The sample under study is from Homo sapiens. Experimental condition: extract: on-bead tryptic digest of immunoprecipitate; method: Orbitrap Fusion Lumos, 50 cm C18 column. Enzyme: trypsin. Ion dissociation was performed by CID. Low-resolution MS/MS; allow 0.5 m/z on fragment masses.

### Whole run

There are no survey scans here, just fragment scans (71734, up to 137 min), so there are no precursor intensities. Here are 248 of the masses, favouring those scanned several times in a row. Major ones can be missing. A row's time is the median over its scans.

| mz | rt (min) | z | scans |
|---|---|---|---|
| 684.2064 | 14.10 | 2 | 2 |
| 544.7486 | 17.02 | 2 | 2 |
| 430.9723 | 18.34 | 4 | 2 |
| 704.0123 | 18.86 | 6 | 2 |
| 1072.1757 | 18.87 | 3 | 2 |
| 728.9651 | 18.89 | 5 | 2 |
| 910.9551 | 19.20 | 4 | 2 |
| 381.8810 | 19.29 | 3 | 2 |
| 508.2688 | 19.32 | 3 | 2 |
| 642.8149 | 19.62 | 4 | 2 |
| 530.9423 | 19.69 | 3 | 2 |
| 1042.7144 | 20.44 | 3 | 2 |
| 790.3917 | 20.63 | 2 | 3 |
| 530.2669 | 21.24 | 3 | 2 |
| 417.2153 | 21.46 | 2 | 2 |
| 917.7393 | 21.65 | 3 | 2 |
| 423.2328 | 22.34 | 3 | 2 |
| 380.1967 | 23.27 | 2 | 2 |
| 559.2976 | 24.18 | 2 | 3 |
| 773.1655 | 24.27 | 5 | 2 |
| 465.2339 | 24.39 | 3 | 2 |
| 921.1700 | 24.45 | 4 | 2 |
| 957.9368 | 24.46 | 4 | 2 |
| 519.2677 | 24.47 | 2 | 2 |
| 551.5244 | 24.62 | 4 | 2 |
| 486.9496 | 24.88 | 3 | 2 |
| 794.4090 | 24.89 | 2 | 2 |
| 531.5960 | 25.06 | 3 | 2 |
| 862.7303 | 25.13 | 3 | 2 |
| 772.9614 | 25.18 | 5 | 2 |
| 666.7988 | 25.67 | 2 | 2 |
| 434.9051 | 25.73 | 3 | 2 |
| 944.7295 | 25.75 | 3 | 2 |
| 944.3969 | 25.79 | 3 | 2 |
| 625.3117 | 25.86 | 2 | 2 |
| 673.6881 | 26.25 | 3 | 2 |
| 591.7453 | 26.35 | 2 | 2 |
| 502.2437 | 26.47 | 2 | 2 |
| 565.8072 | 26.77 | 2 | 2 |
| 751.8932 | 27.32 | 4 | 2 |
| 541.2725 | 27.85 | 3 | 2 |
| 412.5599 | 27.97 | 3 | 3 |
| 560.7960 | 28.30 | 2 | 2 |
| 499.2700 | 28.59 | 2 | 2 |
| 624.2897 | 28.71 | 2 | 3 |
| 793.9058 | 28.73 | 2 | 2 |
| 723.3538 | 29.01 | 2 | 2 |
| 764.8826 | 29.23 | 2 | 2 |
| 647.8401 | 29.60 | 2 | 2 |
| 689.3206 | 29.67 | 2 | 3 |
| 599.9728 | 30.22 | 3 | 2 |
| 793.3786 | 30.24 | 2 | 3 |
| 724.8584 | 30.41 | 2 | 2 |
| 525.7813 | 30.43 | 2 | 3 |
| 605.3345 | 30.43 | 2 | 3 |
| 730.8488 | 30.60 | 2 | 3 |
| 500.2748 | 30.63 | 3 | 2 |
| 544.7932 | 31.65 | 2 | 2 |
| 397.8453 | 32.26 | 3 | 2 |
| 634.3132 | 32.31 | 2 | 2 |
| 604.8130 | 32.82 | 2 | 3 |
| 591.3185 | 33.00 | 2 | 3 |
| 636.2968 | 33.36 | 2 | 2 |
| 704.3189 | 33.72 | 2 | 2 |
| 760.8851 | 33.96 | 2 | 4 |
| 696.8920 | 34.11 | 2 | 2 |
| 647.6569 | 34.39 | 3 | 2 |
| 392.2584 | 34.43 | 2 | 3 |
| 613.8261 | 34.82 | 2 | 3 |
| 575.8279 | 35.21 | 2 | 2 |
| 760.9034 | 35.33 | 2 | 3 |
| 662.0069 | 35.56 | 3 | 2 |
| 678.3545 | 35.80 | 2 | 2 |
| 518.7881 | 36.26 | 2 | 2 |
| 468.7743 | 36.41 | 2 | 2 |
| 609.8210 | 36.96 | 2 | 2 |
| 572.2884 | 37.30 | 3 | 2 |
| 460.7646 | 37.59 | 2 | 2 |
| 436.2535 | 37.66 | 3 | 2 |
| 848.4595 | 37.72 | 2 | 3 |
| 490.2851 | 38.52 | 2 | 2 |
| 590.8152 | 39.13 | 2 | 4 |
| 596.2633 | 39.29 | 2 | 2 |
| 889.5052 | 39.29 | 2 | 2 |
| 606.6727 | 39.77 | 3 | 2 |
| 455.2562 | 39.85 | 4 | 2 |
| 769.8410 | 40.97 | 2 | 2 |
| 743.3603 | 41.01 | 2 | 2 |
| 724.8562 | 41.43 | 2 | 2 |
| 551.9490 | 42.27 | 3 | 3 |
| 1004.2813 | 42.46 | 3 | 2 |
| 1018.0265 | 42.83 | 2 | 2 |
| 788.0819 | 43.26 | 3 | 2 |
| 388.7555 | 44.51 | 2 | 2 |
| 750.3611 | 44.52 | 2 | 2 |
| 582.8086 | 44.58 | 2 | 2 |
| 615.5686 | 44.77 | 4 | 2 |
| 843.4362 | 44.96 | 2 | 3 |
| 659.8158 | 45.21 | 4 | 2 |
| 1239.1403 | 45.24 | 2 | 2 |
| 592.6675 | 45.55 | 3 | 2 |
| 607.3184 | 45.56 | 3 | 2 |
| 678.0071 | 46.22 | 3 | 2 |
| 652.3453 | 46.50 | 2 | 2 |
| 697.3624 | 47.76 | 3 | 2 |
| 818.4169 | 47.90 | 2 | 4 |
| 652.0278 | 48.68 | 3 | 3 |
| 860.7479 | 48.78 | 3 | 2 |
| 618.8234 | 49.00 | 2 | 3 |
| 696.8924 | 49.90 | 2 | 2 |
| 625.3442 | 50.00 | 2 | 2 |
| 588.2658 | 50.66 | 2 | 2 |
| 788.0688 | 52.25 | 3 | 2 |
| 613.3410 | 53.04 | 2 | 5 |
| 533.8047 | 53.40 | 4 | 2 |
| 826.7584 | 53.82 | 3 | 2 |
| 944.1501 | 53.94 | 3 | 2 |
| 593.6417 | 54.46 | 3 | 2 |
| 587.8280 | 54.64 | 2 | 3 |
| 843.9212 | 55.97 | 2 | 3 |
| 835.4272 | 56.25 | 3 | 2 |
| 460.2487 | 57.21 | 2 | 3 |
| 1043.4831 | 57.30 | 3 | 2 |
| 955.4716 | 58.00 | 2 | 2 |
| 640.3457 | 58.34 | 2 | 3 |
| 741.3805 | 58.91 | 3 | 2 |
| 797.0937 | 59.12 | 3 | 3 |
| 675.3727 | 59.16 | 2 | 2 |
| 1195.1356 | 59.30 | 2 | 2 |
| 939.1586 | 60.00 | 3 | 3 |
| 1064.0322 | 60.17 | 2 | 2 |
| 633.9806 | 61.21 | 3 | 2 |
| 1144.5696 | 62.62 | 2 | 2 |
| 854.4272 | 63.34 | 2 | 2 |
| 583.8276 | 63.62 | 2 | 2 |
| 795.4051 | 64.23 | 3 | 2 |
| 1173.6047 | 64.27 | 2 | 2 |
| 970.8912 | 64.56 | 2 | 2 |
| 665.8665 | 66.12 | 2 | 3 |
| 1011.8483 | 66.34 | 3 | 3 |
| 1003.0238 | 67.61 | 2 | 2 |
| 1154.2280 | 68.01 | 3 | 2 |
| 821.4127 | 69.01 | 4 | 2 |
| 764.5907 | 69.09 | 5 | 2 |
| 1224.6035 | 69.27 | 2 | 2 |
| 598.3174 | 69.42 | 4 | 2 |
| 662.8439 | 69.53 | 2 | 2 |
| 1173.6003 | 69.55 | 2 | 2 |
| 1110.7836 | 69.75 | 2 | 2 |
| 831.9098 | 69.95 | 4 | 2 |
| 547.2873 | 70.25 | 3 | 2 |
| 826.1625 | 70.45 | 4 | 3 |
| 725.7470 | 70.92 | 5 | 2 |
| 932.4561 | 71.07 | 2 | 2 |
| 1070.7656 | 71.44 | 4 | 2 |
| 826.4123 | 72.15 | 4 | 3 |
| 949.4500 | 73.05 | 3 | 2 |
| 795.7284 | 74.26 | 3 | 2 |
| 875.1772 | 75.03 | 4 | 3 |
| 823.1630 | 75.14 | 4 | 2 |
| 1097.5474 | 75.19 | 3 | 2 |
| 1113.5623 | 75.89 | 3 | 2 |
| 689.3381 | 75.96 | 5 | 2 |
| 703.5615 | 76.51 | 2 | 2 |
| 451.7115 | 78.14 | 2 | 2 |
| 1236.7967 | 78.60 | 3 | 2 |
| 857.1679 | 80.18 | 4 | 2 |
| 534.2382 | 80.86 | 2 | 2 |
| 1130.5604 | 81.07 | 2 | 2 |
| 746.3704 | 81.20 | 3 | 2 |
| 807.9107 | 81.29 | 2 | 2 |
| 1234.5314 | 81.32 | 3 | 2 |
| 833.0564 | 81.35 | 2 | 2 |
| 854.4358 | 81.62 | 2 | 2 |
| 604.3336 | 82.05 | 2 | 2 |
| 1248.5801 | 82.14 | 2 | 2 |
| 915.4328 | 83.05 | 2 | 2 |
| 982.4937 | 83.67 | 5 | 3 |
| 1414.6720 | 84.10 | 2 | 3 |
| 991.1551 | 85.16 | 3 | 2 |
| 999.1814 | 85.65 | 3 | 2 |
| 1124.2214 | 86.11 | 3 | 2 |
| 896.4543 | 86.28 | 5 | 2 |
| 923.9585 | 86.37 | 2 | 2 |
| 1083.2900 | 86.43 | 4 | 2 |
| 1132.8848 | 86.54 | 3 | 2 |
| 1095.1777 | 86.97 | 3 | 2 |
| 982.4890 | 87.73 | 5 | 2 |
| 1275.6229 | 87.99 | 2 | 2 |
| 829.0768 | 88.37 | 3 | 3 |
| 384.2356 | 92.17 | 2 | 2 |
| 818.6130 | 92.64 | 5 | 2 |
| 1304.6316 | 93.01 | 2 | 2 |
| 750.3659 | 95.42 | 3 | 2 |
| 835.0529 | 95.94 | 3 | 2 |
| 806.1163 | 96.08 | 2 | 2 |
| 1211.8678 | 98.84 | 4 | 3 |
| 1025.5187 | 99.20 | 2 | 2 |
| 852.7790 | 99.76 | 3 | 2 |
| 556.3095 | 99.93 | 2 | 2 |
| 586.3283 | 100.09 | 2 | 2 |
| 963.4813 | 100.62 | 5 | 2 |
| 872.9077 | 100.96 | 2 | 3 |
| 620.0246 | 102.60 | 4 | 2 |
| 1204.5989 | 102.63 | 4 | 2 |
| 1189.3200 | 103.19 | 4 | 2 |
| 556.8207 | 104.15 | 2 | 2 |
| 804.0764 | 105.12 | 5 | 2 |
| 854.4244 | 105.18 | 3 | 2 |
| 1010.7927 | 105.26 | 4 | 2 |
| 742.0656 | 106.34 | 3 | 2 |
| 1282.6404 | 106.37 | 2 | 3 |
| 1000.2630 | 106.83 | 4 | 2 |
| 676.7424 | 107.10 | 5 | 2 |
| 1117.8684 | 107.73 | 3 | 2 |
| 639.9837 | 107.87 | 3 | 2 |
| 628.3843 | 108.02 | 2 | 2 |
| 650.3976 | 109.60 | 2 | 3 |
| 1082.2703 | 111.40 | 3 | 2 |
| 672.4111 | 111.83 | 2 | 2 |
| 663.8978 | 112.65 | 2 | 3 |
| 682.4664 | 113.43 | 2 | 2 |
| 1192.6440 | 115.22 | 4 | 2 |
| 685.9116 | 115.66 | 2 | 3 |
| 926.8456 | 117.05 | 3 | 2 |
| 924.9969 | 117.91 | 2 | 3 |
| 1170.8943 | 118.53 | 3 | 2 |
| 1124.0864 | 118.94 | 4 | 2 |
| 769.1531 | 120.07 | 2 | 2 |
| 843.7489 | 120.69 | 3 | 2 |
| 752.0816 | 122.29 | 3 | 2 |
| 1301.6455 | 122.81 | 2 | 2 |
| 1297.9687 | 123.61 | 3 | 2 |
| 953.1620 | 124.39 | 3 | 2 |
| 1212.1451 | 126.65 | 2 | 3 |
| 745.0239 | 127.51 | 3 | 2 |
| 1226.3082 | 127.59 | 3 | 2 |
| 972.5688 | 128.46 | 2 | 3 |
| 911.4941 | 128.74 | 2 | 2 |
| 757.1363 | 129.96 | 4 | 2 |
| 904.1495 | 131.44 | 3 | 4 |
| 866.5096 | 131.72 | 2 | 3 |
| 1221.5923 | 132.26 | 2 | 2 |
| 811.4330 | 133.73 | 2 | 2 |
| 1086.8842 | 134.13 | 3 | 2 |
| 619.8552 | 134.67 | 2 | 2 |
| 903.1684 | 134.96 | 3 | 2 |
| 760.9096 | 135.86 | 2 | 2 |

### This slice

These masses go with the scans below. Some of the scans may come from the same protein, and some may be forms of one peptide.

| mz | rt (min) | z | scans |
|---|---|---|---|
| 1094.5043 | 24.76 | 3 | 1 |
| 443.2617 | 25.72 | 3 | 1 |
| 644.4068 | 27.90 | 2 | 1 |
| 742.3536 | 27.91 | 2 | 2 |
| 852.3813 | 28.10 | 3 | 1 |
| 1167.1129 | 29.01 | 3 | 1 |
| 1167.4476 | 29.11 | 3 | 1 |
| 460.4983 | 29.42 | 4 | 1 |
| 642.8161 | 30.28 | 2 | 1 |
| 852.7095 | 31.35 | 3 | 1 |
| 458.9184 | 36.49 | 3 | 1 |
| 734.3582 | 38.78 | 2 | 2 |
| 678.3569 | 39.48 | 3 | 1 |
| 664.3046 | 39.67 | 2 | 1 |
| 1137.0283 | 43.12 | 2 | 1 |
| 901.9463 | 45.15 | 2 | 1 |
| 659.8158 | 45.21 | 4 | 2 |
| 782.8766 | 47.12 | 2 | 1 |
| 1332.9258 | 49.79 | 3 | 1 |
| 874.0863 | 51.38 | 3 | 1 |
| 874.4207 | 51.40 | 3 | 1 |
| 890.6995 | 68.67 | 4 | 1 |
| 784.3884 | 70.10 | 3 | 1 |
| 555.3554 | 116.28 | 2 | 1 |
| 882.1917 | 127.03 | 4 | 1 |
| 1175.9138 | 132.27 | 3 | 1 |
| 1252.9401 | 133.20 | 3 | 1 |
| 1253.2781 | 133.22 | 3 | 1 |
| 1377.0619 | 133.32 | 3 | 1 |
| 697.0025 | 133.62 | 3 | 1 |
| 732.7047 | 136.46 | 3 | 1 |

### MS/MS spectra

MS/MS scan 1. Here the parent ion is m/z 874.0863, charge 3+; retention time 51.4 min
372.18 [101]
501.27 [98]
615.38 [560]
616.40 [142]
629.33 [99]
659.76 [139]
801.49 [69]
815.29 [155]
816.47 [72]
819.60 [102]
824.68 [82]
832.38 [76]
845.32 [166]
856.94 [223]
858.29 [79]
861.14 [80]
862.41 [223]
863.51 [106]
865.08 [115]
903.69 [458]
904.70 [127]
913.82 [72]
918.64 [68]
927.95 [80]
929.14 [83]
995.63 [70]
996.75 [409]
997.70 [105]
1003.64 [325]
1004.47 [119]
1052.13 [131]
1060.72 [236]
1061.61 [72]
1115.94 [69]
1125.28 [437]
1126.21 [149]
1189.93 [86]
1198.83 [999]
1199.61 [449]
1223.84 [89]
Call: SHFEQWGTLTDCVVMRDPNTKR
Reliability: 0.90
Source protein: Heterogeneous nuclear ribonucleoprotein A1 (HNRNPA1, P09651) (or a close relative)
Peaks accounted for: 372.18 [b3] | 501.27 [b4] | 615.38 [y5] | 616.40 [y5 13C] | 629.33 [b5] | 659.76 [y11++] | 815.29 [b6] | 816.47 [b6 13C] | 824.68 [y14++] | 845.32 [y21+++] | 903.69 [y16++] | 996.75 [y17++] | 1003.64 [b17++] | 1052.13 [b18++] | 1060.72 [y18++] | 1115.94 [y19-H2O++] | 1125.28 [y19++] | 1198.83 [y20++] | 1223.84 [b21++]

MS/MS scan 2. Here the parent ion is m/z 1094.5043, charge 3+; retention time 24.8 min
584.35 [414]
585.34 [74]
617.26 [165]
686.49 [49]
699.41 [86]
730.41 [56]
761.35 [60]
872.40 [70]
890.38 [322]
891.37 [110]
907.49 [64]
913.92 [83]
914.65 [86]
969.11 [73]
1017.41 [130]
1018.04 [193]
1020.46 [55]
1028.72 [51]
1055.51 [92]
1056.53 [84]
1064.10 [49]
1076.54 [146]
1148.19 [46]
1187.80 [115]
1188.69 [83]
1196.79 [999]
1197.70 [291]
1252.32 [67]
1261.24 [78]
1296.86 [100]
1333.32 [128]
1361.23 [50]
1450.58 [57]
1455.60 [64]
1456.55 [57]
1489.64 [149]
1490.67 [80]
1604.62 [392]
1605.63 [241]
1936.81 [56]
Call: KCEAEEAEPPAATQPQTSETQTSHLPESER
Reliability: 0.90
Source protein: Apoptotic chromatin condensation inducer in the nucleus (ACIN1, Q9UKV3)
Peaks accounted for: 617.26 [y5] | 730.41 [y6] | 761.35 [b7] | 872.40 [b8-H2O] | 890.38 [b8] | 913.92 [y16++] | 1028.72 [y18++] | 1055.51 [y9] | 1064.10 [y19++] | 1148.19 [y21++] | 1187.80 [y22-H2O++] | 1196.79 [y22++] | 1252.32 [y23-H2O++] | 1261.24 [y23++] | 1296.86 [y24++] | 1333.32 [b25++] | 1361.23 [y25++] | 1455.60 [b14] | 1456.55 [b14 13C] | 1489.64 [b28++] | 1936.81 [y17-H2O]

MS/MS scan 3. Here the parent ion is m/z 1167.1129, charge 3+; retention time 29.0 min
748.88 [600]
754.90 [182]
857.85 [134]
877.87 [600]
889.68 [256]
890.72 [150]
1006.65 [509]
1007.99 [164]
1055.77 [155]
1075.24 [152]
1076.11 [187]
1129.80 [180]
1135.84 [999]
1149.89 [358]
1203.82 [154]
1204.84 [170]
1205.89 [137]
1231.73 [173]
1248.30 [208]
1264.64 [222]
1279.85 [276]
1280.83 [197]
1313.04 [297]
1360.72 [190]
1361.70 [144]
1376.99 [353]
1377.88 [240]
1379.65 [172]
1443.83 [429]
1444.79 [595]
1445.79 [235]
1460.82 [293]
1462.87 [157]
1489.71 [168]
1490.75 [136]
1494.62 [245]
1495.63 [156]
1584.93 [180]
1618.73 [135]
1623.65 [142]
Call: NLKTEEEEEEEEEEEEDDEEEEGDDEGQK
Reliability: 0.90
Source protein: Apoptotic chromatin condensation inducer in the nucleus (ACIN1, Q9UKV3)
Peaks accounted for: 1006.65 [y9] | 1231.73 [b10] | 1264.64 [y11] | 1360.72 [b11] | 1361.70 [b11 13C] | 1376.99 [b22++] | 1379.65 [y12] | 1462.87 [b24++] | 1489.71 [b12] | 1490.75 [b12 13C] | 1494.62 [y13] | 1495.63 [y13 13C] | 1584.93 [b26++] | 1618.73 [b13] | 1623.65 [y14]

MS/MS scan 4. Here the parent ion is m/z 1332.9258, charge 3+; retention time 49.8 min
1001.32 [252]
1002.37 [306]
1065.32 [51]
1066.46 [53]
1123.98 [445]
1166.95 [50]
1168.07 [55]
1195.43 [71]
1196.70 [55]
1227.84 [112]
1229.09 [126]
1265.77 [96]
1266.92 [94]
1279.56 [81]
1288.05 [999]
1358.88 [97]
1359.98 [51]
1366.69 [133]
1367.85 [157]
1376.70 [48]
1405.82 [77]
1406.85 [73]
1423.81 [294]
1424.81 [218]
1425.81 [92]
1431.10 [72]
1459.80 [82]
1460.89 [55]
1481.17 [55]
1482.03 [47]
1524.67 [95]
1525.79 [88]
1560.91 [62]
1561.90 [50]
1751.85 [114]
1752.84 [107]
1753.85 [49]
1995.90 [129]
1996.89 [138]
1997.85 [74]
Call: HDSYGNQFSTQGTPSGSPFPSQQTTMYQQQQQN[Deamidated]YK
Reliability: 0.20
Other contenders: HDSYGNQFSTQGTPSGSPFPSQQ[Deamidated]TTMYQQQQQNYK (confidence 0.10); HDSYGNQFSTQGTPSGSPFPSQ[Deamidated]QTTMYQQQQQNYK (confidence 0.10); HDSYGNQFSTQGTPSGSPFPSQQTTMYQQQ[Deamidated]QQNYK (confidence 0.10); anything else (confidence 0.50)
Localization is not certain.
Source protein: AT-rich interactive domain-containing protein 1A (ARID1A, O14497), if the peptide is right
Fragments explained for the leading candidate: 1123.98 [y18++] | 1265.77 [b11] | 1266.92 [b11 13C] | 1288.05 [y22++] | 1366.69 [y24++] | 1405.82 [b13-H2O] | 1406.85 [b13-H2O 13C] | 1423.81 [b13] | 1424.81 [b13 13C] | 1431.10 [y25++] | 1481.17 [y26++] | 1524.67 [y27++] | 1751.85 [b17] | 1752.84 [b17 13C] | 1995.90 [b19] | 1996.89 [b19 13C]

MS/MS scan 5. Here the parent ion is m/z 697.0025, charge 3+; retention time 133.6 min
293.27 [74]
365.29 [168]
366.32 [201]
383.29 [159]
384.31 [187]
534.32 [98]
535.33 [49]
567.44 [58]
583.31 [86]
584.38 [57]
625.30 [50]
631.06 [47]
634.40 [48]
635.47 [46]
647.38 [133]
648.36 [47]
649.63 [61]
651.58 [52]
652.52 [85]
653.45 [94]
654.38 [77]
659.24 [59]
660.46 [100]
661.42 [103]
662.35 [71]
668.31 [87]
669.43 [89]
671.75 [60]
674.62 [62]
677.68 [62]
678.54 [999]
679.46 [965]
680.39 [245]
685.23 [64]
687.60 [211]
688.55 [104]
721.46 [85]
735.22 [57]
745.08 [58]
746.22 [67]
Call: YEELAESVEEYVLDMLR with an M+1 precursor
Reliability: 0.90
Source protein: Integrator complex subunit 1 (INTS1, Q8N201)
Peaks accounted for: 293.27 [b2] | 534.32 [y4] | 647.38 [y5] | 648.36 [y5 13C] | 721.46 [b12++] | 735.22 [b6]

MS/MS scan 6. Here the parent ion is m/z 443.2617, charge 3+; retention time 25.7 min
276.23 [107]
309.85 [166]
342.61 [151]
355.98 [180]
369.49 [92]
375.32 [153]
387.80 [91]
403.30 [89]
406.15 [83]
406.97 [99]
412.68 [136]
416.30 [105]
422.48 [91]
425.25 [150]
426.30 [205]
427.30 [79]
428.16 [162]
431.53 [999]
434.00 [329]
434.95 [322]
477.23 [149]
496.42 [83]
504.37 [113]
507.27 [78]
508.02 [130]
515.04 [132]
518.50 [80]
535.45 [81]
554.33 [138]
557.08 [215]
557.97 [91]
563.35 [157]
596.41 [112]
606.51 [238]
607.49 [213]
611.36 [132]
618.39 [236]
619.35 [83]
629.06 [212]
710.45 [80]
Call: KQLAIGVNEVTR
Reliability: 0.99
Source protein: Ribonuclease P protein subunit p38 (RPP38, P78345)
Peaks accounted for: 276.23 [y2] | 309.85 [y5++] | 355.98 [b7++] | 375.32 [y3] | 387.80 [y7++] | 477.23 [b9++] | 504.37 [y4] | 554.33 [b5] | 611.36 [b6] | 618.39 [y5] | 619.35 [y5 13C] | 710.45 [b7]

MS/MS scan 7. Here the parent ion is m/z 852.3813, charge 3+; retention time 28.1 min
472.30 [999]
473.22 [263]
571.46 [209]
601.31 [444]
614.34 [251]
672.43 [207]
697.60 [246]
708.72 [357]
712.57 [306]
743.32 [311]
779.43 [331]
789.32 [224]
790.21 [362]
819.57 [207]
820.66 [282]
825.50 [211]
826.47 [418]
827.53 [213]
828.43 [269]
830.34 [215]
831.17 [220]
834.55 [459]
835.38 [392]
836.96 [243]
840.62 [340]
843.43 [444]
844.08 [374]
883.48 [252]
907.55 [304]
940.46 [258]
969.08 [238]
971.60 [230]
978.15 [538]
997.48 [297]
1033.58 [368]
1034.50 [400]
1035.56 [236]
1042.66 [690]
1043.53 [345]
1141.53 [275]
Call: ELQDGAESNGGGGGGGAGSGGGPGAEPDLK
Reliability: 0.90
Source protein: AT-rich interactive domain-containing protein 1A (ARID1A, O14497)
Peaks accounted for: 472.30 [y4] | 473.22 [y4 13C] | 571.46 [y13++] | 601.31 [y5] | 614.34 [b6] | 672.43 [y6 or b16++] | 743.32 [b7] | 826.47 [y8] | 827.53 [y8 13C] | 830.34 [b8] | 836.96 [b21++] | 883.48 [y9] | 940.46 [y10] | 969.08 [b25-H2O++] | 971.60 [y24++] | 978.15 [b25++] | 997.48 [y11] | 1033.58 [b26-H2O++] | 1042.66 [b26++] | 1141.53 [y13]

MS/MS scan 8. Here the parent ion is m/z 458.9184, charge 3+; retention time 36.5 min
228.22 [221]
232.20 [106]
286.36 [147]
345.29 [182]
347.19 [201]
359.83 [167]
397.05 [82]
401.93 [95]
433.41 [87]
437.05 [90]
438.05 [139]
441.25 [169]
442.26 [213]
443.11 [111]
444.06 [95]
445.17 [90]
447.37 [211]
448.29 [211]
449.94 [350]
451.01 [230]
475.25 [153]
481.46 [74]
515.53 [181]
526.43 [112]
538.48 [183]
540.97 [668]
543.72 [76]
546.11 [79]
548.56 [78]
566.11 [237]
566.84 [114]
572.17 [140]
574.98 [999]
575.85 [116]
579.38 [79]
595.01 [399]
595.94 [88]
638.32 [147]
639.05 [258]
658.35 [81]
Call: not identified

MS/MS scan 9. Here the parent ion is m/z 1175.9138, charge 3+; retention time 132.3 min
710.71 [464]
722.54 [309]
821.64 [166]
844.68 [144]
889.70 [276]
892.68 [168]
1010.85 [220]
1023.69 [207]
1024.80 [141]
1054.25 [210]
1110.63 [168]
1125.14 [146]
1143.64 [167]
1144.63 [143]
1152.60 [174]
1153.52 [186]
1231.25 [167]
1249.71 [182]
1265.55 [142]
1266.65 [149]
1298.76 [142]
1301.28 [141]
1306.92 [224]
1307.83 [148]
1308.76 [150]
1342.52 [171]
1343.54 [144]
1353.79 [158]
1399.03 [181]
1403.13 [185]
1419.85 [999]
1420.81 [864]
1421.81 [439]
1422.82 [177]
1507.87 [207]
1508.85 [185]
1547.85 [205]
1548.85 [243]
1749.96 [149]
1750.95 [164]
Call: SMLASLQLANDYTVEITQQPGLEMAVDTMSLR
Reliability: 0.90
Source protein: Condensin-2 complex subunit H2 (NCAPH2, Q6IBW4)
Peaks accounted for: 710.71 [y13++] | 722.54 [y6] | 821.64 [y7] | 844.68 [b8] | 892.68 [y8] | 1023.69 [y9] | 1024.80 [y9 13C] | 1054.25 [b19++] | 1152.60 [y10] | 1265.55 [y11] | 1308.76 [b24-H2O++] | 1403.13 [b26++] | 1419.85 [y13] | 1420.81 [y13 13C] | 1507.87 [b14] | 1508.85 [b14 13C] | 1547.85 [y14] | 1548.85 [y14 13C] | 1749.96 [b16] | 1750.95 [b16 13C]

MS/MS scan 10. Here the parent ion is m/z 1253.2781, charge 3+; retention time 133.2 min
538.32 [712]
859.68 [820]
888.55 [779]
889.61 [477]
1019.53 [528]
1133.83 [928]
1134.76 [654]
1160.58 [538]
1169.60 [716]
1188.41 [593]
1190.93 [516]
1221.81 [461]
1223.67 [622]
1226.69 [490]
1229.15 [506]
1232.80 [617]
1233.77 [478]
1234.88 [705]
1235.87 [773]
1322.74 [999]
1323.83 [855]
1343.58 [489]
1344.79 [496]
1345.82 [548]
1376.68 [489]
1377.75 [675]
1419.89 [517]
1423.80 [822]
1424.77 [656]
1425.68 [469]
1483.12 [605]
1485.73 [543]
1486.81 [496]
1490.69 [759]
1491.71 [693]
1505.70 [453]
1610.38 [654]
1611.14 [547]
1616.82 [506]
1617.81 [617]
Call: GLDEEGEEESSAGSLPLVSVSLFTPLTAAEMAPYMK with an M+2 precursor
Reliability: 0.55
Other contenders: anything else (confidence 0.45)
Source protein: Integrator complex subunit 1 (INTS1, Q8N201), if the peptide is right
Peaks accounted for: 538.32 [y4] | 1133.83 [y21++] | 1322.74 [y12] | 1323.83 [y12 13C] | 1377.75 [b14] | 1423.80 [y13] | 1424.77 [y13 13C] | 1490.69 [b15] | 1491.71 [b15 13C]

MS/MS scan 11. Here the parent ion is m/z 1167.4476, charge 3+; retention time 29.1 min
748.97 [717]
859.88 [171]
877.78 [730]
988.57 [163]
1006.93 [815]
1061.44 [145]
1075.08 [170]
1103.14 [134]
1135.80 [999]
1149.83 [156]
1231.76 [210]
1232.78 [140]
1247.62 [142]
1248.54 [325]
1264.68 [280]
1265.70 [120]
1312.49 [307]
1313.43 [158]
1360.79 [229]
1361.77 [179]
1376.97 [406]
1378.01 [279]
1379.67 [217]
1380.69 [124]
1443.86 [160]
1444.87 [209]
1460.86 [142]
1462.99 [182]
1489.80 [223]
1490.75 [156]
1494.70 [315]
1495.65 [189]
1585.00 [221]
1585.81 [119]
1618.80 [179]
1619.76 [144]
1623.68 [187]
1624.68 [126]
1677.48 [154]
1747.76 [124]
Call: NLKTEEEEEEEEEEEEDDEEEEGDDEGQK with an M+1 precursor
Reliability: 0.70
Other contenders: N[Deamidated]LKTEEEEEEEEEEEEDDEEEEGDDEGQK (confidence 0.10); anything else (confidence 0.20)
Source protein: Apoptotic chromatin condensation inducer in the nucleus (ACIN1, Q9UKV3)
Fragments explained for the leading candidate: 988.57 [y9-H2O] | 1231.76 [b10] | 1232.78 [b10 13C] | 1247.62 [b20++ or y11-NH3] | 1264.68 [y11] | 1265.70 [y11 13C] | 1360.79 [b11] | 1361.77 [b11 13C] | 1376.97 [b22++] | 1379.67 [y12] | 1380.69 [y12 13C] | 1462.99 [b24++] | 1489.80 [b12] | 1490.75 [b12 13C] | 1494.70 [y13] | 1495.65 [y13 13C] | 1585.00 [b26++] | 1618.80 [b13] | 1619.76 [b13 13C] | 1623.68 [y14] | 1624.68 [y14 13C] | 1677.48 [b28++] | 1747.76 [b14]

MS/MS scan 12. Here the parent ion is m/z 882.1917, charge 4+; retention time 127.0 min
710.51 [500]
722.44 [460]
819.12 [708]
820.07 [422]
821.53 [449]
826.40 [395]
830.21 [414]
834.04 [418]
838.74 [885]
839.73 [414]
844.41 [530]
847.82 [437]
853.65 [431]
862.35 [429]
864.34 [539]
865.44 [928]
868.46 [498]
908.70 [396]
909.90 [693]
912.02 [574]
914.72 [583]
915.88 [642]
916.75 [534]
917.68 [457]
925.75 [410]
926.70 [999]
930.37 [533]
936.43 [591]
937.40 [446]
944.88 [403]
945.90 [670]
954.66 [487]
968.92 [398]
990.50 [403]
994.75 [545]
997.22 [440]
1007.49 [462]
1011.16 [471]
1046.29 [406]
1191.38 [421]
The same neutral mass as scan 9, in a different charge state, but 5 min earlier. Recurring here: that scan's b8, y6 and y7.
Call: SMLASLQLANDYTVEITQQPGLEMAVDTMSLR
Reliability: 0.90
Source protein: Condensin-2 complex subunit H2 (NCAPH2, Q6IBW4)
Peaks accounted for: 722.44 [y6] | 821.53 [y7] | 844.41 [b8] | 945.90 [y17++]

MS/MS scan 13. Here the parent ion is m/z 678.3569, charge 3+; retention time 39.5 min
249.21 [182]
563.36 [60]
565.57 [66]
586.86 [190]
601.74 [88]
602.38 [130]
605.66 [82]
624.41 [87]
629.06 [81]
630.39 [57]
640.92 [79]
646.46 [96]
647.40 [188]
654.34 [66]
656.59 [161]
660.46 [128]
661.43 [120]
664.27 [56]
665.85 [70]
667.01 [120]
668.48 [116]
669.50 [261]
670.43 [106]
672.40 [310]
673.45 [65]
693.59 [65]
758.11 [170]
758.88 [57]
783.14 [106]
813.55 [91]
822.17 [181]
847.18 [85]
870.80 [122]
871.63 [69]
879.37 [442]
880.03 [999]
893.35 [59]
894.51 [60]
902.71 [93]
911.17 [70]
Call: IVQKNDPFVVDCSDKLGR
Reliability: 0.90
Source protein: AT-rich interactive domain-containing protein 1A (ARID1A, O14497)
Peaks accounted for: 640.92 [y17+++] | 668.48 [y12++] | 672.40 [p-H2O+++] | 783.14 [y14++] | 847.18 [y15++] | 893.35 [y8] | 911.17 [y16++]

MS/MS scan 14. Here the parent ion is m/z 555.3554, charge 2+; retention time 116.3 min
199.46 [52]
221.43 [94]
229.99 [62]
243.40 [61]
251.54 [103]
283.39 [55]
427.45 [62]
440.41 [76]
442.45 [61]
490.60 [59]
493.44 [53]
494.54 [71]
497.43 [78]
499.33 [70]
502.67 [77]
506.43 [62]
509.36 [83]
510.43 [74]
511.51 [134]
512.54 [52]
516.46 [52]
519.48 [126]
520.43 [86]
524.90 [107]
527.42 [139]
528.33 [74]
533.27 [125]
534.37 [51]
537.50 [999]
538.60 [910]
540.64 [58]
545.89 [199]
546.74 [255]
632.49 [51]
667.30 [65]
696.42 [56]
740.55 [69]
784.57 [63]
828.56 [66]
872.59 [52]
Call: no peptide assigned

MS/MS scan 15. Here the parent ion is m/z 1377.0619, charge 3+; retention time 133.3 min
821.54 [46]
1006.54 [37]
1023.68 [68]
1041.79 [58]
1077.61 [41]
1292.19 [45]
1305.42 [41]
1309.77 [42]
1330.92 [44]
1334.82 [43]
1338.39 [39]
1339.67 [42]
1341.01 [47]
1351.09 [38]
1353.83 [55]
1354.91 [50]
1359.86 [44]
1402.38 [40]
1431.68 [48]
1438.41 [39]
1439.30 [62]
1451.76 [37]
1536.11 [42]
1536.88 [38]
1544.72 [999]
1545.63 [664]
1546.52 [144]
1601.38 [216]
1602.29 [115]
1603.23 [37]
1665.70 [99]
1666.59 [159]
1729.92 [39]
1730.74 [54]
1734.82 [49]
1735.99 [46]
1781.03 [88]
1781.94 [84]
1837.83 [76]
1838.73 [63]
Call: GVLSVITEELPDVPLYYTLDQLSSTIHCN[+0.9840]TPSLLQLR
Reliability: 0.50
Other contenders: GVLSVITEELPDVPLYYTLDQLSSTIHCNTPSLLQLR with an M+1 precursor (confidence 0.25); GVLSVITEELPDVPLYYTLDQLSSTIHCNTPSLLQ[+0.9840]LR (confidence 0.10); anything else (confidence 0.15)
Deamidation and a 13C precursor both add about 1 Da.
Source protein: tRNA (guanine(26)-N(2))-dimethyltransferase (TRMT1, Q9NXH9)
Fragments explained for the leading candidate: 1023.68 [b10-H2O] | 1334.82 [b13-H2O] | 1341.01 [y23++] | 1431.68 [b14-H2O] | 1544.72 [y27++ or b28++] | 1601.38 [y28++] | 1665.70 [y29++] | 1781.03 [y31++]

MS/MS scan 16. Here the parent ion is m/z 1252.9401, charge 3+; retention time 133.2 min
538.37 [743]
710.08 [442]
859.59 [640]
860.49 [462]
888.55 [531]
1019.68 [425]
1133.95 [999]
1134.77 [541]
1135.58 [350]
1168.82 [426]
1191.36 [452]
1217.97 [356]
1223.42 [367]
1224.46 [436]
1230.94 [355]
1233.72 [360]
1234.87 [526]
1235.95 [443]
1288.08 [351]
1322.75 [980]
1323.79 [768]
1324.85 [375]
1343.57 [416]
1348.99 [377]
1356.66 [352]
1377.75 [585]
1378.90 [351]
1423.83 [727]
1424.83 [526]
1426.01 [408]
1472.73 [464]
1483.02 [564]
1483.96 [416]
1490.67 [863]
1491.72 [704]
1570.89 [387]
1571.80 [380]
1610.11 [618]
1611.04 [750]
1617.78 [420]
Call: GLDEEGEEESSAGSLPLVSVSLFTPLTAAEMAPYMK with an M+1 precursor
Reliability: 0.60
Other contenders: anything else (confidence 0.40)
Source protein: Integrator complex subunit 1 (INTS1, Q8N201), if the peptide is right
Peaks accounted for: 538.37 [y4] | 1133.95 [y21++] | 1217.97 [b24++] | 1233.72 [y23++] | 1322.75 [y12] | 1323.79 [y12 13C] | 1377.75 [b14] | 1378.90 [b14 13C] | 1423.83 [y13] | 1424.83 [y13 13C] | 1472.73 [b15-H2O] | 1490.67 [b15] | 1491.72 [b15 13C] | 1570.89 [y14] | 1571.80 [y14 13C] | 1610.11 [b32++]

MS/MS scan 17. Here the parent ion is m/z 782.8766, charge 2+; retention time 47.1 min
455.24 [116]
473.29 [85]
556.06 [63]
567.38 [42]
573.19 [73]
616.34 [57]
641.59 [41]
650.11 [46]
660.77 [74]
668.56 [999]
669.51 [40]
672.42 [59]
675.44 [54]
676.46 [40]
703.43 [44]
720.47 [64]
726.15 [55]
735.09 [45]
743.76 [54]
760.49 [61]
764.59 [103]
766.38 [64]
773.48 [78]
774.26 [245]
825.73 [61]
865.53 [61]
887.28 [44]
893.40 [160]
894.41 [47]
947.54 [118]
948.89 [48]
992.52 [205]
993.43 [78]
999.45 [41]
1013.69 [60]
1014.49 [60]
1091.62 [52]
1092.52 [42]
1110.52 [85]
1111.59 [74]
Call: NDPFVVDCSDKLGR
Reliability: 0.90
Source protein: AT-rich interactive domain-containing protein 1A (ARID1A, O14497)
Peaks accounted for: 455.24 [y4-H2O] | 473.29 [y4] | 573.19 [b5] | 668.56 [y12++] | 672.42 [b6] | 675.44 [y6] | 760.49 [y7-H2O] | 893.40 [y8] | 894.41 [y8 13C] | 992.52 [y9] | 993.43 [y9 13C] | 1091.62 [y10]

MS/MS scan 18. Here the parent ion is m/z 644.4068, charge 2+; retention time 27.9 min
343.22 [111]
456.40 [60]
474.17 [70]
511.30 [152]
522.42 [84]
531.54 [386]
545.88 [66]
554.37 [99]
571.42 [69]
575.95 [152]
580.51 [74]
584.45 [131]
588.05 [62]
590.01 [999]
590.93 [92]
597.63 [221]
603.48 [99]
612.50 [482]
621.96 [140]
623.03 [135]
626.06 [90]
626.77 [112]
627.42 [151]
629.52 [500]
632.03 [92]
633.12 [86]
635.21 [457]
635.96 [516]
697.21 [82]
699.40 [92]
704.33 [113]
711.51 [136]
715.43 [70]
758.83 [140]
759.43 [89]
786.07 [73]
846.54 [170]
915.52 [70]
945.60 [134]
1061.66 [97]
Call: LISKFDKLPVK
Reliability: 0.99
Source protein: AT-rich interactive domain-containing protein 1A (ARID1A, O14497)
Peaks accounted for: 343.22 [y3] | 456.40 [y4] | 531.54 [y9++] | 571.42 [b5-H2O] | 584.45 [y5] | 588.05 [y10++] | 635.21 [p-H2O++] | 699.40 [y6] | 704.33 [b6] | 846.54 [y7] | 945.60 [b8] | 1061.66 [y9]

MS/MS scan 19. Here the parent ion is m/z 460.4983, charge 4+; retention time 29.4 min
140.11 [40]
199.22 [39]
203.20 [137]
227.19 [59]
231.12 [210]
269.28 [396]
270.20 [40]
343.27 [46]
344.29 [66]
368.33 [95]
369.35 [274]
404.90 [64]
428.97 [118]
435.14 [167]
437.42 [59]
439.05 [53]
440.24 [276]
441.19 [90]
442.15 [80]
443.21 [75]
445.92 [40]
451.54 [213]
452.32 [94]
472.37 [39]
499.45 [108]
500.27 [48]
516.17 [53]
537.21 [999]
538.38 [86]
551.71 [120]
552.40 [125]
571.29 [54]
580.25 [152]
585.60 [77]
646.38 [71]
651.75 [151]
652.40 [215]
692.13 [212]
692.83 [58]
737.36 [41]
Call: TELLPSRPHAPCPPAPR
Reliability: 0.90
Source protein: AT-rich interactive domain-containing protein 1A (ARID1A, O14497)
Peaks accounted for: 203.20 [a2] | 231.12 [b2] | 269.28 [y5++] | 343.27 [y3] | 344.29 [b3] | 368.33 [b10+++] | 369.35 [y7++] | 404.90 [y8++] | 435.14 [b12+++] | 440.24 [y4] | 441.19 [y4 13C] | 499.45 [y14+++] | 537.21 [y5] | 538.38 [y5 13C] | 551.71 [b10++] | 580.25 [y16+++] | 651.75 [b12++] | 692.13 [y13++] | 737.36 [y7]

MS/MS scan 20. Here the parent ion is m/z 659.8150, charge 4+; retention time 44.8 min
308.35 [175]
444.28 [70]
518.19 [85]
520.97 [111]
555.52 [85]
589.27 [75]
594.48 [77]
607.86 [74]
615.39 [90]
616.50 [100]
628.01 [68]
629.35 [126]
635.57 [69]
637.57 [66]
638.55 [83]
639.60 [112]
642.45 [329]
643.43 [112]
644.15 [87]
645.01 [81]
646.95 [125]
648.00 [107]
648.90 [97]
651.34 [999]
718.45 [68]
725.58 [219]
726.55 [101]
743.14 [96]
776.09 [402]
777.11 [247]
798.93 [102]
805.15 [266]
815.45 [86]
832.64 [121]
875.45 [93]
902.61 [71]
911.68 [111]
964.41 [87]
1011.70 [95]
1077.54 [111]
Against scan 1, the neutral mass is about 15.99 Da heavier. Shared peaks include scan 1's b5, b6 and y5. Shifted by that mass, divided by the ion's charge: scan 1's b17++ to 1011.70, y14++ to 832.64, y16++ to 911.68.
Call: SHFEQWGTLTDCVVM[+15.9949]RDPNTKR
Reliability: 0.90
Source protein: Heterogeneous nuclear ribonucleoprotein A1 (HNRNPA1, P09651) (or a close relative)
Peaks accounted for: 308.35 [y5++] | 518.19 [y4] | 555.52 [y14+++] | 589.27 [y15+++] | 594.48 [b10++] | 615.39 [y5] | 616.50 [y10++] | 629.35 [b5] | 651.34 [b11++] | 725.58 [y12++] | 776.09 [y13++] | 815.45 [b6] | 832.64 [y14++] | 902.61 [y16-H2O++] | 911.68 [y16++] | 1011.70 [b17++]

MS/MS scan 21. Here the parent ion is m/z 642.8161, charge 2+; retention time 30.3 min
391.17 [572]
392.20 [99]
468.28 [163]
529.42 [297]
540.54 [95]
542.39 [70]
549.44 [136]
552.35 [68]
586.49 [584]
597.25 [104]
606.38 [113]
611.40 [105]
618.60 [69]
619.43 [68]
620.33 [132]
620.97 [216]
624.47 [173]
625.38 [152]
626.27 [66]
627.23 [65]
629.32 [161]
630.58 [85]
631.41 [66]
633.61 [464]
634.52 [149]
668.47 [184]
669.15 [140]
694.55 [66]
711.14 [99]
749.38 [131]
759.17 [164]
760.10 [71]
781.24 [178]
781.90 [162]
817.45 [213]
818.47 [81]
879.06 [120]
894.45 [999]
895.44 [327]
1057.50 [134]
Call: SVTCTYSPALNK with an M+1 precursor
Reliability: 0.20
Other contenders: NLYPSSSPYTR (confidence 0.10); anything else (confidence 0.70)
More than one sequence is compatible with the scan.
Source protein: Cellular tumor antigen p53 (TP53, P04637), if the peptide is right
Fragments explained for the leading candidate: 391.17 [b4] | 392.20 [b4 13C] | 542.39 [y5] | 549.44 [y10++] | 611.40 [y6-H2O] | 629.32 [y6] | 633.61 [p-H2O++]

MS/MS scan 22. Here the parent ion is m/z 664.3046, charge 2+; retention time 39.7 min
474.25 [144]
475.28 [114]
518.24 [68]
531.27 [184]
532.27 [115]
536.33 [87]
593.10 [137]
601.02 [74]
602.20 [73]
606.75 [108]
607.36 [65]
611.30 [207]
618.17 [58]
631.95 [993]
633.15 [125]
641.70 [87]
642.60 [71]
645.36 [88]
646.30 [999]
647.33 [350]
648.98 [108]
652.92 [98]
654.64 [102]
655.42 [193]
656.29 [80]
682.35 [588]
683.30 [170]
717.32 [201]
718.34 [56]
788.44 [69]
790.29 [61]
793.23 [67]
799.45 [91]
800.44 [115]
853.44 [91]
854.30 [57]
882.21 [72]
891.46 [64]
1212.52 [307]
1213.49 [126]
Call: FQTYAAPSM[Oxidation]AQP
Reliability: 0.90
Source protein: Condensin-2 complex subunit H2 (NCAPH2, Q6IBW4)
Peaks accounted for: 531.27 [y5-H2O] | 611.30 [b5] | 646.30 [y6] | 647.33 [y6 13C] | 655.42 [p-H2O++] | 682.35 [b6] | 683.30 [b6 13C] | 717.32 [y7] | 718.34 [y7 13C] | 788.44 [y8] | 1212.52 [b11] | 1213.49 [b11 13C]

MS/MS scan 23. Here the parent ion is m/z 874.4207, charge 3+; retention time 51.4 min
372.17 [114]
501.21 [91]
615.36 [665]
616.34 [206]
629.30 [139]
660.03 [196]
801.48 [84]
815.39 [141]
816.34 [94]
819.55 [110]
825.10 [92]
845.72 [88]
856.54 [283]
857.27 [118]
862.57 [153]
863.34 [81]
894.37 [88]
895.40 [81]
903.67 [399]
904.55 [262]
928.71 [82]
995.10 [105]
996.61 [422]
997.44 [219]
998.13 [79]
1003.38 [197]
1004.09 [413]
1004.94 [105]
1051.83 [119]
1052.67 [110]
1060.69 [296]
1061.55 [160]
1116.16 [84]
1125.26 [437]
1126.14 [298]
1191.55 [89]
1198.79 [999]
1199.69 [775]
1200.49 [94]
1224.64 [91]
Call: SHFEQWGTLTDCVVMRDPNTKR with an M+1 precursor
Reliability: 0.90
Source protein: Heterogeneous nuclear ribonucleoprotein A1 (HNRNPA1, P09651) (or a close relative)
Peaks accounted for: 372.17 [b3] | 501.21 [b4] | 615.36 [y5] | 616.34 [y5 13C] | 629.30 [b5] | 660.03 [y11++] | 815.39 [b6] | 816.34 [b6 13C] | 903.67 [y16++] | 996.61 [y17++] | 1003.38 [b17++] | 1060.69 [y18++] | 1116.16 [y19-H2O++] | 1125.26 [y19++] | 1198.79 [y20++]

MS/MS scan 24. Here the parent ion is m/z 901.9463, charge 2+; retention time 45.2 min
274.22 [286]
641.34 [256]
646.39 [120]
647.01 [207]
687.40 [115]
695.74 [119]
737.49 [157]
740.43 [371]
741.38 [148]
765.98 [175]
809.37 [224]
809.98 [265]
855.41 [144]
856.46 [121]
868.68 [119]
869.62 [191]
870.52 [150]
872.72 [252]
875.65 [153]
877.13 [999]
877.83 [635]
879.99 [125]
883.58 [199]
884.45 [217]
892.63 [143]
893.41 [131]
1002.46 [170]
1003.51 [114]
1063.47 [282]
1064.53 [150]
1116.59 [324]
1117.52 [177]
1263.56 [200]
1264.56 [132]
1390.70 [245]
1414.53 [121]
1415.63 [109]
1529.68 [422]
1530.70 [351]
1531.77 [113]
Call: GKSGPLFNFDVHDDVR
Reliability: 0.99
Source protein: Protein FAM50A (FAM50A, Q14320)
Peaks accounted for: 274.22 [y2] | 641.34 [y5] | 687.40 [b7] | 737.49 [y12++] | 740.43 [y6] | 741.38 [y6 13C] | 765.98 [y13++] | 809.37 [y14++] | 855.41 [y7] | 1002.46 [y8] | 1003.51 [y8 13C] | 1063.47 [b10] | 1064.53 [b10 13C] | 1116.59 [y9] | 1117.52 [y9 13C] | 1263.56 [y10] | 1264.56 [y10 13C] | 1414.53 [b13] | 1415.63 [b13 13C] | 1529.68 [b14] | 1530.70 [y13] | 1531.77 [y13 13C]

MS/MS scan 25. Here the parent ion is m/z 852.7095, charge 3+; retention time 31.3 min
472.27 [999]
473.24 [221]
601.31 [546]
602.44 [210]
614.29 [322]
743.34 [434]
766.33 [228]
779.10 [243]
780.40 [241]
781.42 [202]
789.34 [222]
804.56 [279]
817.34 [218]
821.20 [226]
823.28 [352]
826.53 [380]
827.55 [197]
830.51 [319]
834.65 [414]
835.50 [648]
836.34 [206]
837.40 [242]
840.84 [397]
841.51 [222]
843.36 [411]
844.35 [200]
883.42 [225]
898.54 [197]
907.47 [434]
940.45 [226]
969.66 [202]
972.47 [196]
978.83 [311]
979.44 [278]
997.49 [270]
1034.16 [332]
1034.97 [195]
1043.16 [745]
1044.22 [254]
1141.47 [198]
Compared with scan 7, the neutral mass is about 0.98 Da heavier. Shared peaks include that scan's b21++, y4, y5, y8, y9, y10, y11 and y13.
Call: ELQDGAESN[Deamidated]GGGGGGGAGSGGGPGAEPDLK
Reliability: 0.75
Other contenders: anything else (confidence 0.25)
Source protein: AT-rich interactive domain-containing protein 1A (ARID1A, O14497), if the peptide is right
Peaks accounted for: 472.27 [y4] | 473.24 [y4 13C] | 601.31 [y5] | 602.44 [y5 13C] | 614.29 [b6] | 743.34 [b7] | 780.40 [b19++] | 826.53 [y8] | 827.55 [y8 13C] | 837.40 [b21++] | 883.42 [y9] | 898.54 [y23-H2O++] | 907.47 [y23++] | 940.45 [y10] | 978.83 [b25++] | 979.44 [y11-H2O] | 997.49 [y11] | 1034.16 [b26-H2O++] | 1043.16 [b26++] | 1141.47 [y13]

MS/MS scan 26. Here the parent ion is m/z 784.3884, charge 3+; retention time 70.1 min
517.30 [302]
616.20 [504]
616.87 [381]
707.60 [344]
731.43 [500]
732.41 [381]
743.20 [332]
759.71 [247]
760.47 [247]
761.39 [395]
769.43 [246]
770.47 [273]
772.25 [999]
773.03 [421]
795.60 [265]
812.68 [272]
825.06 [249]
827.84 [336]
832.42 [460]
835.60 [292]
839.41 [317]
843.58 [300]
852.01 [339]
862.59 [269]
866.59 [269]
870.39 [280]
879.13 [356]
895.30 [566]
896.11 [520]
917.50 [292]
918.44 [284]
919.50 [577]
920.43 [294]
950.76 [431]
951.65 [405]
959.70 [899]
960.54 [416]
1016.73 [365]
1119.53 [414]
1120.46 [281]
Call: no reliable match

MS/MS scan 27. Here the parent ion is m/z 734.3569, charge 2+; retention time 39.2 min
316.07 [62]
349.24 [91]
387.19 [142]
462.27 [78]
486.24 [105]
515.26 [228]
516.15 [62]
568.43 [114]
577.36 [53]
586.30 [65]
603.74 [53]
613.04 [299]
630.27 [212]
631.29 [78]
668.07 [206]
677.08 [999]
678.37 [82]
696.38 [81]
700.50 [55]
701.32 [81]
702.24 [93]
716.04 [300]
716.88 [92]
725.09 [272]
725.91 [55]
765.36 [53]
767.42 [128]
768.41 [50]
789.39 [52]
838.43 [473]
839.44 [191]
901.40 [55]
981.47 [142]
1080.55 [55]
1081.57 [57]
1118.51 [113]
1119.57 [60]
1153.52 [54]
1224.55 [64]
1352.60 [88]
Call: RFQTYAAPSMAQP
Reliability: 0.99
Source protein: Condensin-2 complex subunit H2 (NCAPH2, Q6IBW4)
Peaks accounted for: 515.26 [b4-H2O or y5-H2O] | 568.43 [b10-H2O++] | 577.36 [b10++] | 613.04 [b11++] | 630.27 [y6] | 631.29 [y6 13C] | 677.08 [b12++] | 678.37 [b5-H2O] | 696.38 [b5] | 701.32 [y7] | 767.42 [b6] | 768.41 [b6 13C] | 838.43 [b7] | 839.44 [b7 13C] | 1153.52 [b10] | 1224.55 [b11] | 1352.60 [b12]

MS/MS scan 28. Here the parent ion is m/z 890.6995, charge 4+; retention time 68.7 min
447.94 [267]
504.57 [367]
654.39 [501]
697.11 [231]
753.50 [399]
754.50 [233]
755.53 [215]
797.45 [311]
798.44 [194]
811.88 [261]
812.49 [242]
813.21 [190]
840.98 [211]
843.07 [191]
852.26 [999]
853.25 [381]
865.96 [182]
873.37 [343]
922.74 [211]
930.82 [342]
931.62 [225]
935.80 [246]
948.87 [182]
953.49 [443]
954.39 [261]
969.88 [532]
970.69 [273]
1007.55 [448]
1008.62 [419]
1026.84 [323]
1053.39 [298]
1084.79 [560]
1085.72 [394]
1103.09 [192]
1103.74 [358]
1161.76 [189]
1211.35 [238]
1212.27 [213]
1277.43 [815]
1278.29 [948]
Call: RPHDYQPLPGMSENPSVYVPGVVSTVVPDSAHK
Reliability: 0.90
Source protein: Splicing factor U2AF 65 kDa subunit (U2AF2, P26368)
Peaks accounted for: 447.94 [b7++] | 504.57 [b8++] | 654.39 [y6] | 697.11 [y14++] | 753.50 [y7] | 754.50 [y7 13C] | 797.45 [b6] | 798.44 [b6 13C] | 811.88 [b14++] | 840.98 [b23+++] | 953.49 [y9 or b17++] | 969.88 [y19++ or b27+++] | 1007.55 [b8] | 1026.84 [y20++] | 1084.79 [b19++] | 1103.09 [y31+++] | 1161.76 [b21++ or b10] | 1211.35 [b22++] | 1277.43 [y25++]

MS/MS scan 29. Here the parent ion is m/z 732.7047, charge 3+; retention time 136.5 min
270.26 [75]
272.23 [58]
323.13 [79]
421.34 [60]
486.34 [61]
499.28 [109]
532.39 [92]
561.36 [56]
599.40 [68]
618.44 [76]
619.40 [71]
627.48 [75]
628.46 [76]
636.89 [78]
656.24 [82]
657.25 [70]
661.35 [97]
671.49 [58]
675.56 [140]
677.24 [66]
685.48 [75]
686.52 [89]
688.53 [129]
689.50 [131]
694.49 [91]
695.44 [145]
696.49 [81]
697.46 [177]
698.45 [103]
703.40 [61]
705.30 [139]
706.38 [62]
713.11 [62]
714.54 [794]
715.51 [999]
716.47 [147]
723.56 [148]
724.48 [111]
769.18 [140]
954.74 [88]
Call: [+42.0106]-MDPECAQLLPALCAVLVDPR
Reliability: 0.90
Source protein: Integrator complex assembly factor BRAT1 (BRAT1, Q6PJG6)
Peaks accounted for: 272.23 [y2] | 486.34 [y4] | 599.40 [y5] | 618.44 [b5] | 661.35 [a6] | 689.50 [b6] | 714.54 [b13++] | 954.74 [y18++]

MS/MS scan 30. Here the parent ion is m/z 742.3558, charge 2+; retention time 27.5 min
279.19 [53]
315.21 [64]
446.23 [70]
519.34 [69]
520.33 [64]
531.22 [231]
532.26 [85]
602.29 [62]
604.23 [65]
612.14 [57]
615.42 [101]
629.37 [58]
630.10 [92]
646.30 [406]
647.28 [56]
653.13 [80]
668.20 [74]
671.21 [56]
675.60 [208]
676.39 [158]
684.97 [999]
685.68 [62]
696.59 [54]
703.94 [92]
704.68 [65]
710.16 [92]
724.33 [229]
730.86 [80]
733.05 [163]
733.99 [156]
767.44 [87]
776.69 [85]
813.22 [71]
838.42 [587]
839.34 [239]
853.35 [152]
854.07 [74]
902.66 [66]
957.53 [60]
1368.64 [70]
Against scan 27, the neutral mass is about 16.00 Da heavier. The peaks in common include scan 27's b5, b6 and b7. Shifted by that mass, divided by the ion's charge: that scan's b12 to 1368.64, b12++ to 684.97, y6 to 646.30.
Call: RFQTYAAPSM[Oxidation]AQP
Reliability: 0.90
Source protein: Condensin-2 complex subunit H2 (NCAPH2, Q6IBW4)
Peaks accounted for: 315.21 [y3] | 531.22 [y5-H2O] | 629.37 [y6-NH3] | 646.30 [y6] | 647.28 [y6 13C] | 668.20 [a5] | 684.97 [b12++] | 696.59 [b5] | 767.44 [b6] | 838.42 [b7] | 839.34 [b7 13C] | 1368.64 [b12]

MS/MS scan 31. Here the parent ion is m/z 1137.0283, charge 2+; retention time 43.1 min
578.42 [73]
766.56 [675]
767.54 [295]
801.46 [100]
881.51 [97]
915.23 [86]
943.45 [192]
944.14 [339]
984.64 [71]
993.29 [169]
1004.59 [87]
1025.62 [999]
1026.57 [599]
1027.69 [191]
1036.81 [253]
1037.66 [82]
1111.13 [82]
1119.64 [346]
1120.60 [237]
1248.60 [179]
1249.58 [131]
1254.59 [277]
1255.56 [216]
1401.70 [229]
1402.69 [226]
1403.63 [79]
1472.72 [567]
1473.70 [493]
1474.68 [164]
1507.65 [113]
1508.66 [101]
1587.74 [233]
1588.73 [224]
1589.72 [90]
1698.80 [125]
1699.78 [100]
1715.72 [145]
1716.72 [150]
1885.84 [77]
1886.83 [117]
Call: SNSVGIQDAFNDGSDSTFQKR
Reliability: 0.99
Source protein: AT-rich interactive domain-containing protein 1A (ARID1A, O14497)
Peaks accounted for: 578.42 [y4] | 766.56 [y6] | 767.54 [y6 13C] | 801.46 [b8] | 881.51 [y7] | 915.23 [y16++] | 943.45 [y17++] | 993.29 [y18++] | 1025.62 [y9] | 1026.57 [y9 13C] | 1036.81 [y19++] | 1248.60 [b12] | 1249.58 [b12 13C] | 1254.59 [y11] | 1255.56 [y11 13C] | 1401.70 [y12] | 1402.69 [y12 13C] | 1472.72 [y13] | 1473.70 [y13 13C] | 1507.65 [b15] | 1508.66 [b15 13C] | 1587.74 [y14] | 1588.73 [y14 13C] | 1698.80 [y15-NH3] | 1699.78 [y15-NH3 13C] | 1715.72 [y15] | 1716.72 [y15 13C] | 1885.84 [y17]

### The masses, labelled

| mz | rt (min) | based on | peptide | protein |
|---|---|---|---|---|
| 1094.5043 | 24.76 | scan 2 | KCEAEEAEPPAATQPQTSETQTSHLPESER | ACIN1 |
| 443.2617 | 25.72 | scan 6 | KQLAIGVNEVTR | RPP38 |
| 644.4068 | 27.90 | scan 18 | LISKFDKLPVK | ARID1A |
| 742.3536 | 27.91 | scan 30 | RFQTYAAPSM[Oxidation]AQP | NCAPH2 |
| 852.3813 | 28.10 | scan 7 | ELQDGAESNGGGGGGGAGSGGGPGAEPDLK | ARID1A |
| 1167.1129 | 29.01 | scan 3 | NLKTEEEEEEEEEEEEDDEEEEGDDEGQK | ACIN1 |
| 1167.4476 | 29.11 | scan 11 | NLKTEEEEEEEEEEEEDDEEEEGDDEGQK with an M+1 precursor (modification uncertain) | ACIN1 |
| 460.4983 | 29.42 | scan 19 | TELLPSRPHAPCPPAPR | ARID1A |
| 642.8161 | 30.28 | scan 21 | SVTCTYSPALNK with an M+1 precursor (only a guess) | TP53, if the peptide is right |
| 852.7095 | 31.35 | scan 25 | ELQDGAESN[Deamidated]GGGGGGGAGSGGGPGAEPDLK (uncertain) | ARID1A, if the peptide is right |
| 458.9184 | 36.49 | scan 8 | unassigned | - |
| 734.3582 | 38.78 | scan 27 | RFQTYAAPSMAQP | NCAPH2 |
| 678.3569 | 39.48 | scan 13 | IVQKNDPFVVDCSDKLGR | ARID1A |
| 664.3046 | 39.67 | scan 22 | FQTYAAPSM[Oxidation]AQP | NCAPH2 |
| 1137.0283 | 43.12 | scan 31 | SNSVGIQDAFNDGSDSTFQKR | ARID1A |
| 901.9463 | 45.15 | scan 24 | GKSGPLFNFDVHDDVR | FAM50A |
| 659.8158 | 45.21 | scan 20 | SHFEQWGTLTDCVVM[+15.9949]RDPNTKR | HNRNPA1 (or a close relative) |
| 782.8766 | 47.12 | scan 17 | NDPFVVDCSDKLGR | ARID1A |
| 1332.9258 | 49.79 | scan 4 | HDSYGNQFSTQGTPSGSPFPSQQTTMYQQQQQN[Deamidated]YK (only a guess) | ARID1A, if the peptide is right |
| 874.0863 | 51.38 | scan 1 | SHFEQWGTLTDCVVMRDPNTKR | HNRNPA1 (or a close relative) |
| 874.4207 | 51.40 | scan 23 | SHFEQWGTLTDCVVMRDPNTKR with an M+1 precursor | HNRNPA1 (or a close relative) |
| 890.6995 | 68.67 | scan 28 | RPHDYQPLPGMSENPSVYVPGVVSTVVPDSAHK | U2AF2 |
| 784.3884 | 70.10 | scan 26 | unassigned | - |
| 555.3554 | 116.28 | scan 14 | unassigned | - |
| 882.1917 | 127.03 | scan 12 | SMLASLQLANDYTVEITQQPGLEMAVDTMSLR | NCAPH2 |
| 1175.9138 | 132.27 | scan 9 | SMLASLQLANDYTVEITQQPGLEMAVDTMSLR | NCAPH2 |
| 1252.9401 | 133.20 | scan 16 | GLDEEGEEESSAGSLPLVSVSLFTPLTAAEMAPYMK with an M+1 precursor (uncertain) | INTS1, if the peptide is right |
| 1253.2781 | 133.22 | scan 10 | GLDEEGEEESSAGSLPLVSVSLFTPLTAAEMAPYMK with an M+2 precursor (uncertain) | INTS1, if the peptide is right |
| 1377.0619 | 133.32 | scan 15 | GVLSVITEELPDVPLYYTLDQLSSTIHCN[+0.9840]TPSLLQLR (uncertain) | TRMT1 |
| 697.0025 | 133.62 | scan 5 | YEELAESVEEYVLDMLR with an M+1 precursor | INTS1 |
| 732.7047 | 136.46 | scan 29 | [+42.0106]-MDPECAQLLPALCAVLVDPR | BRAT1 |

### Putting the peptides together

- Scans 2, 3 and 11: 2 peptides of Apoptotic chromatin condensation inducer in the nucleus (ACIN1, Q9UKV3). These scans cover residues 266-294 and 732-761 of its 1341 residues.
- Scans 7, 13, 17, 18, 19 and 31: 6 peptides of AT-rich interactive domain-containing protein 1A (ARID1A, O14497). These scans cover residues 72-101, 1182-1202, 1805-1833 and 1863-1879 of its 2285 residues. Scans 4 and 25 may belong here too.
- Scans 9, 12, 22, 27 and 30: 3 peptides of Condensin-2 complex subunit H2 (NCAPH2, Q6IBW4). These scans cover residues 552-583 and 593-605 of its 605 residues.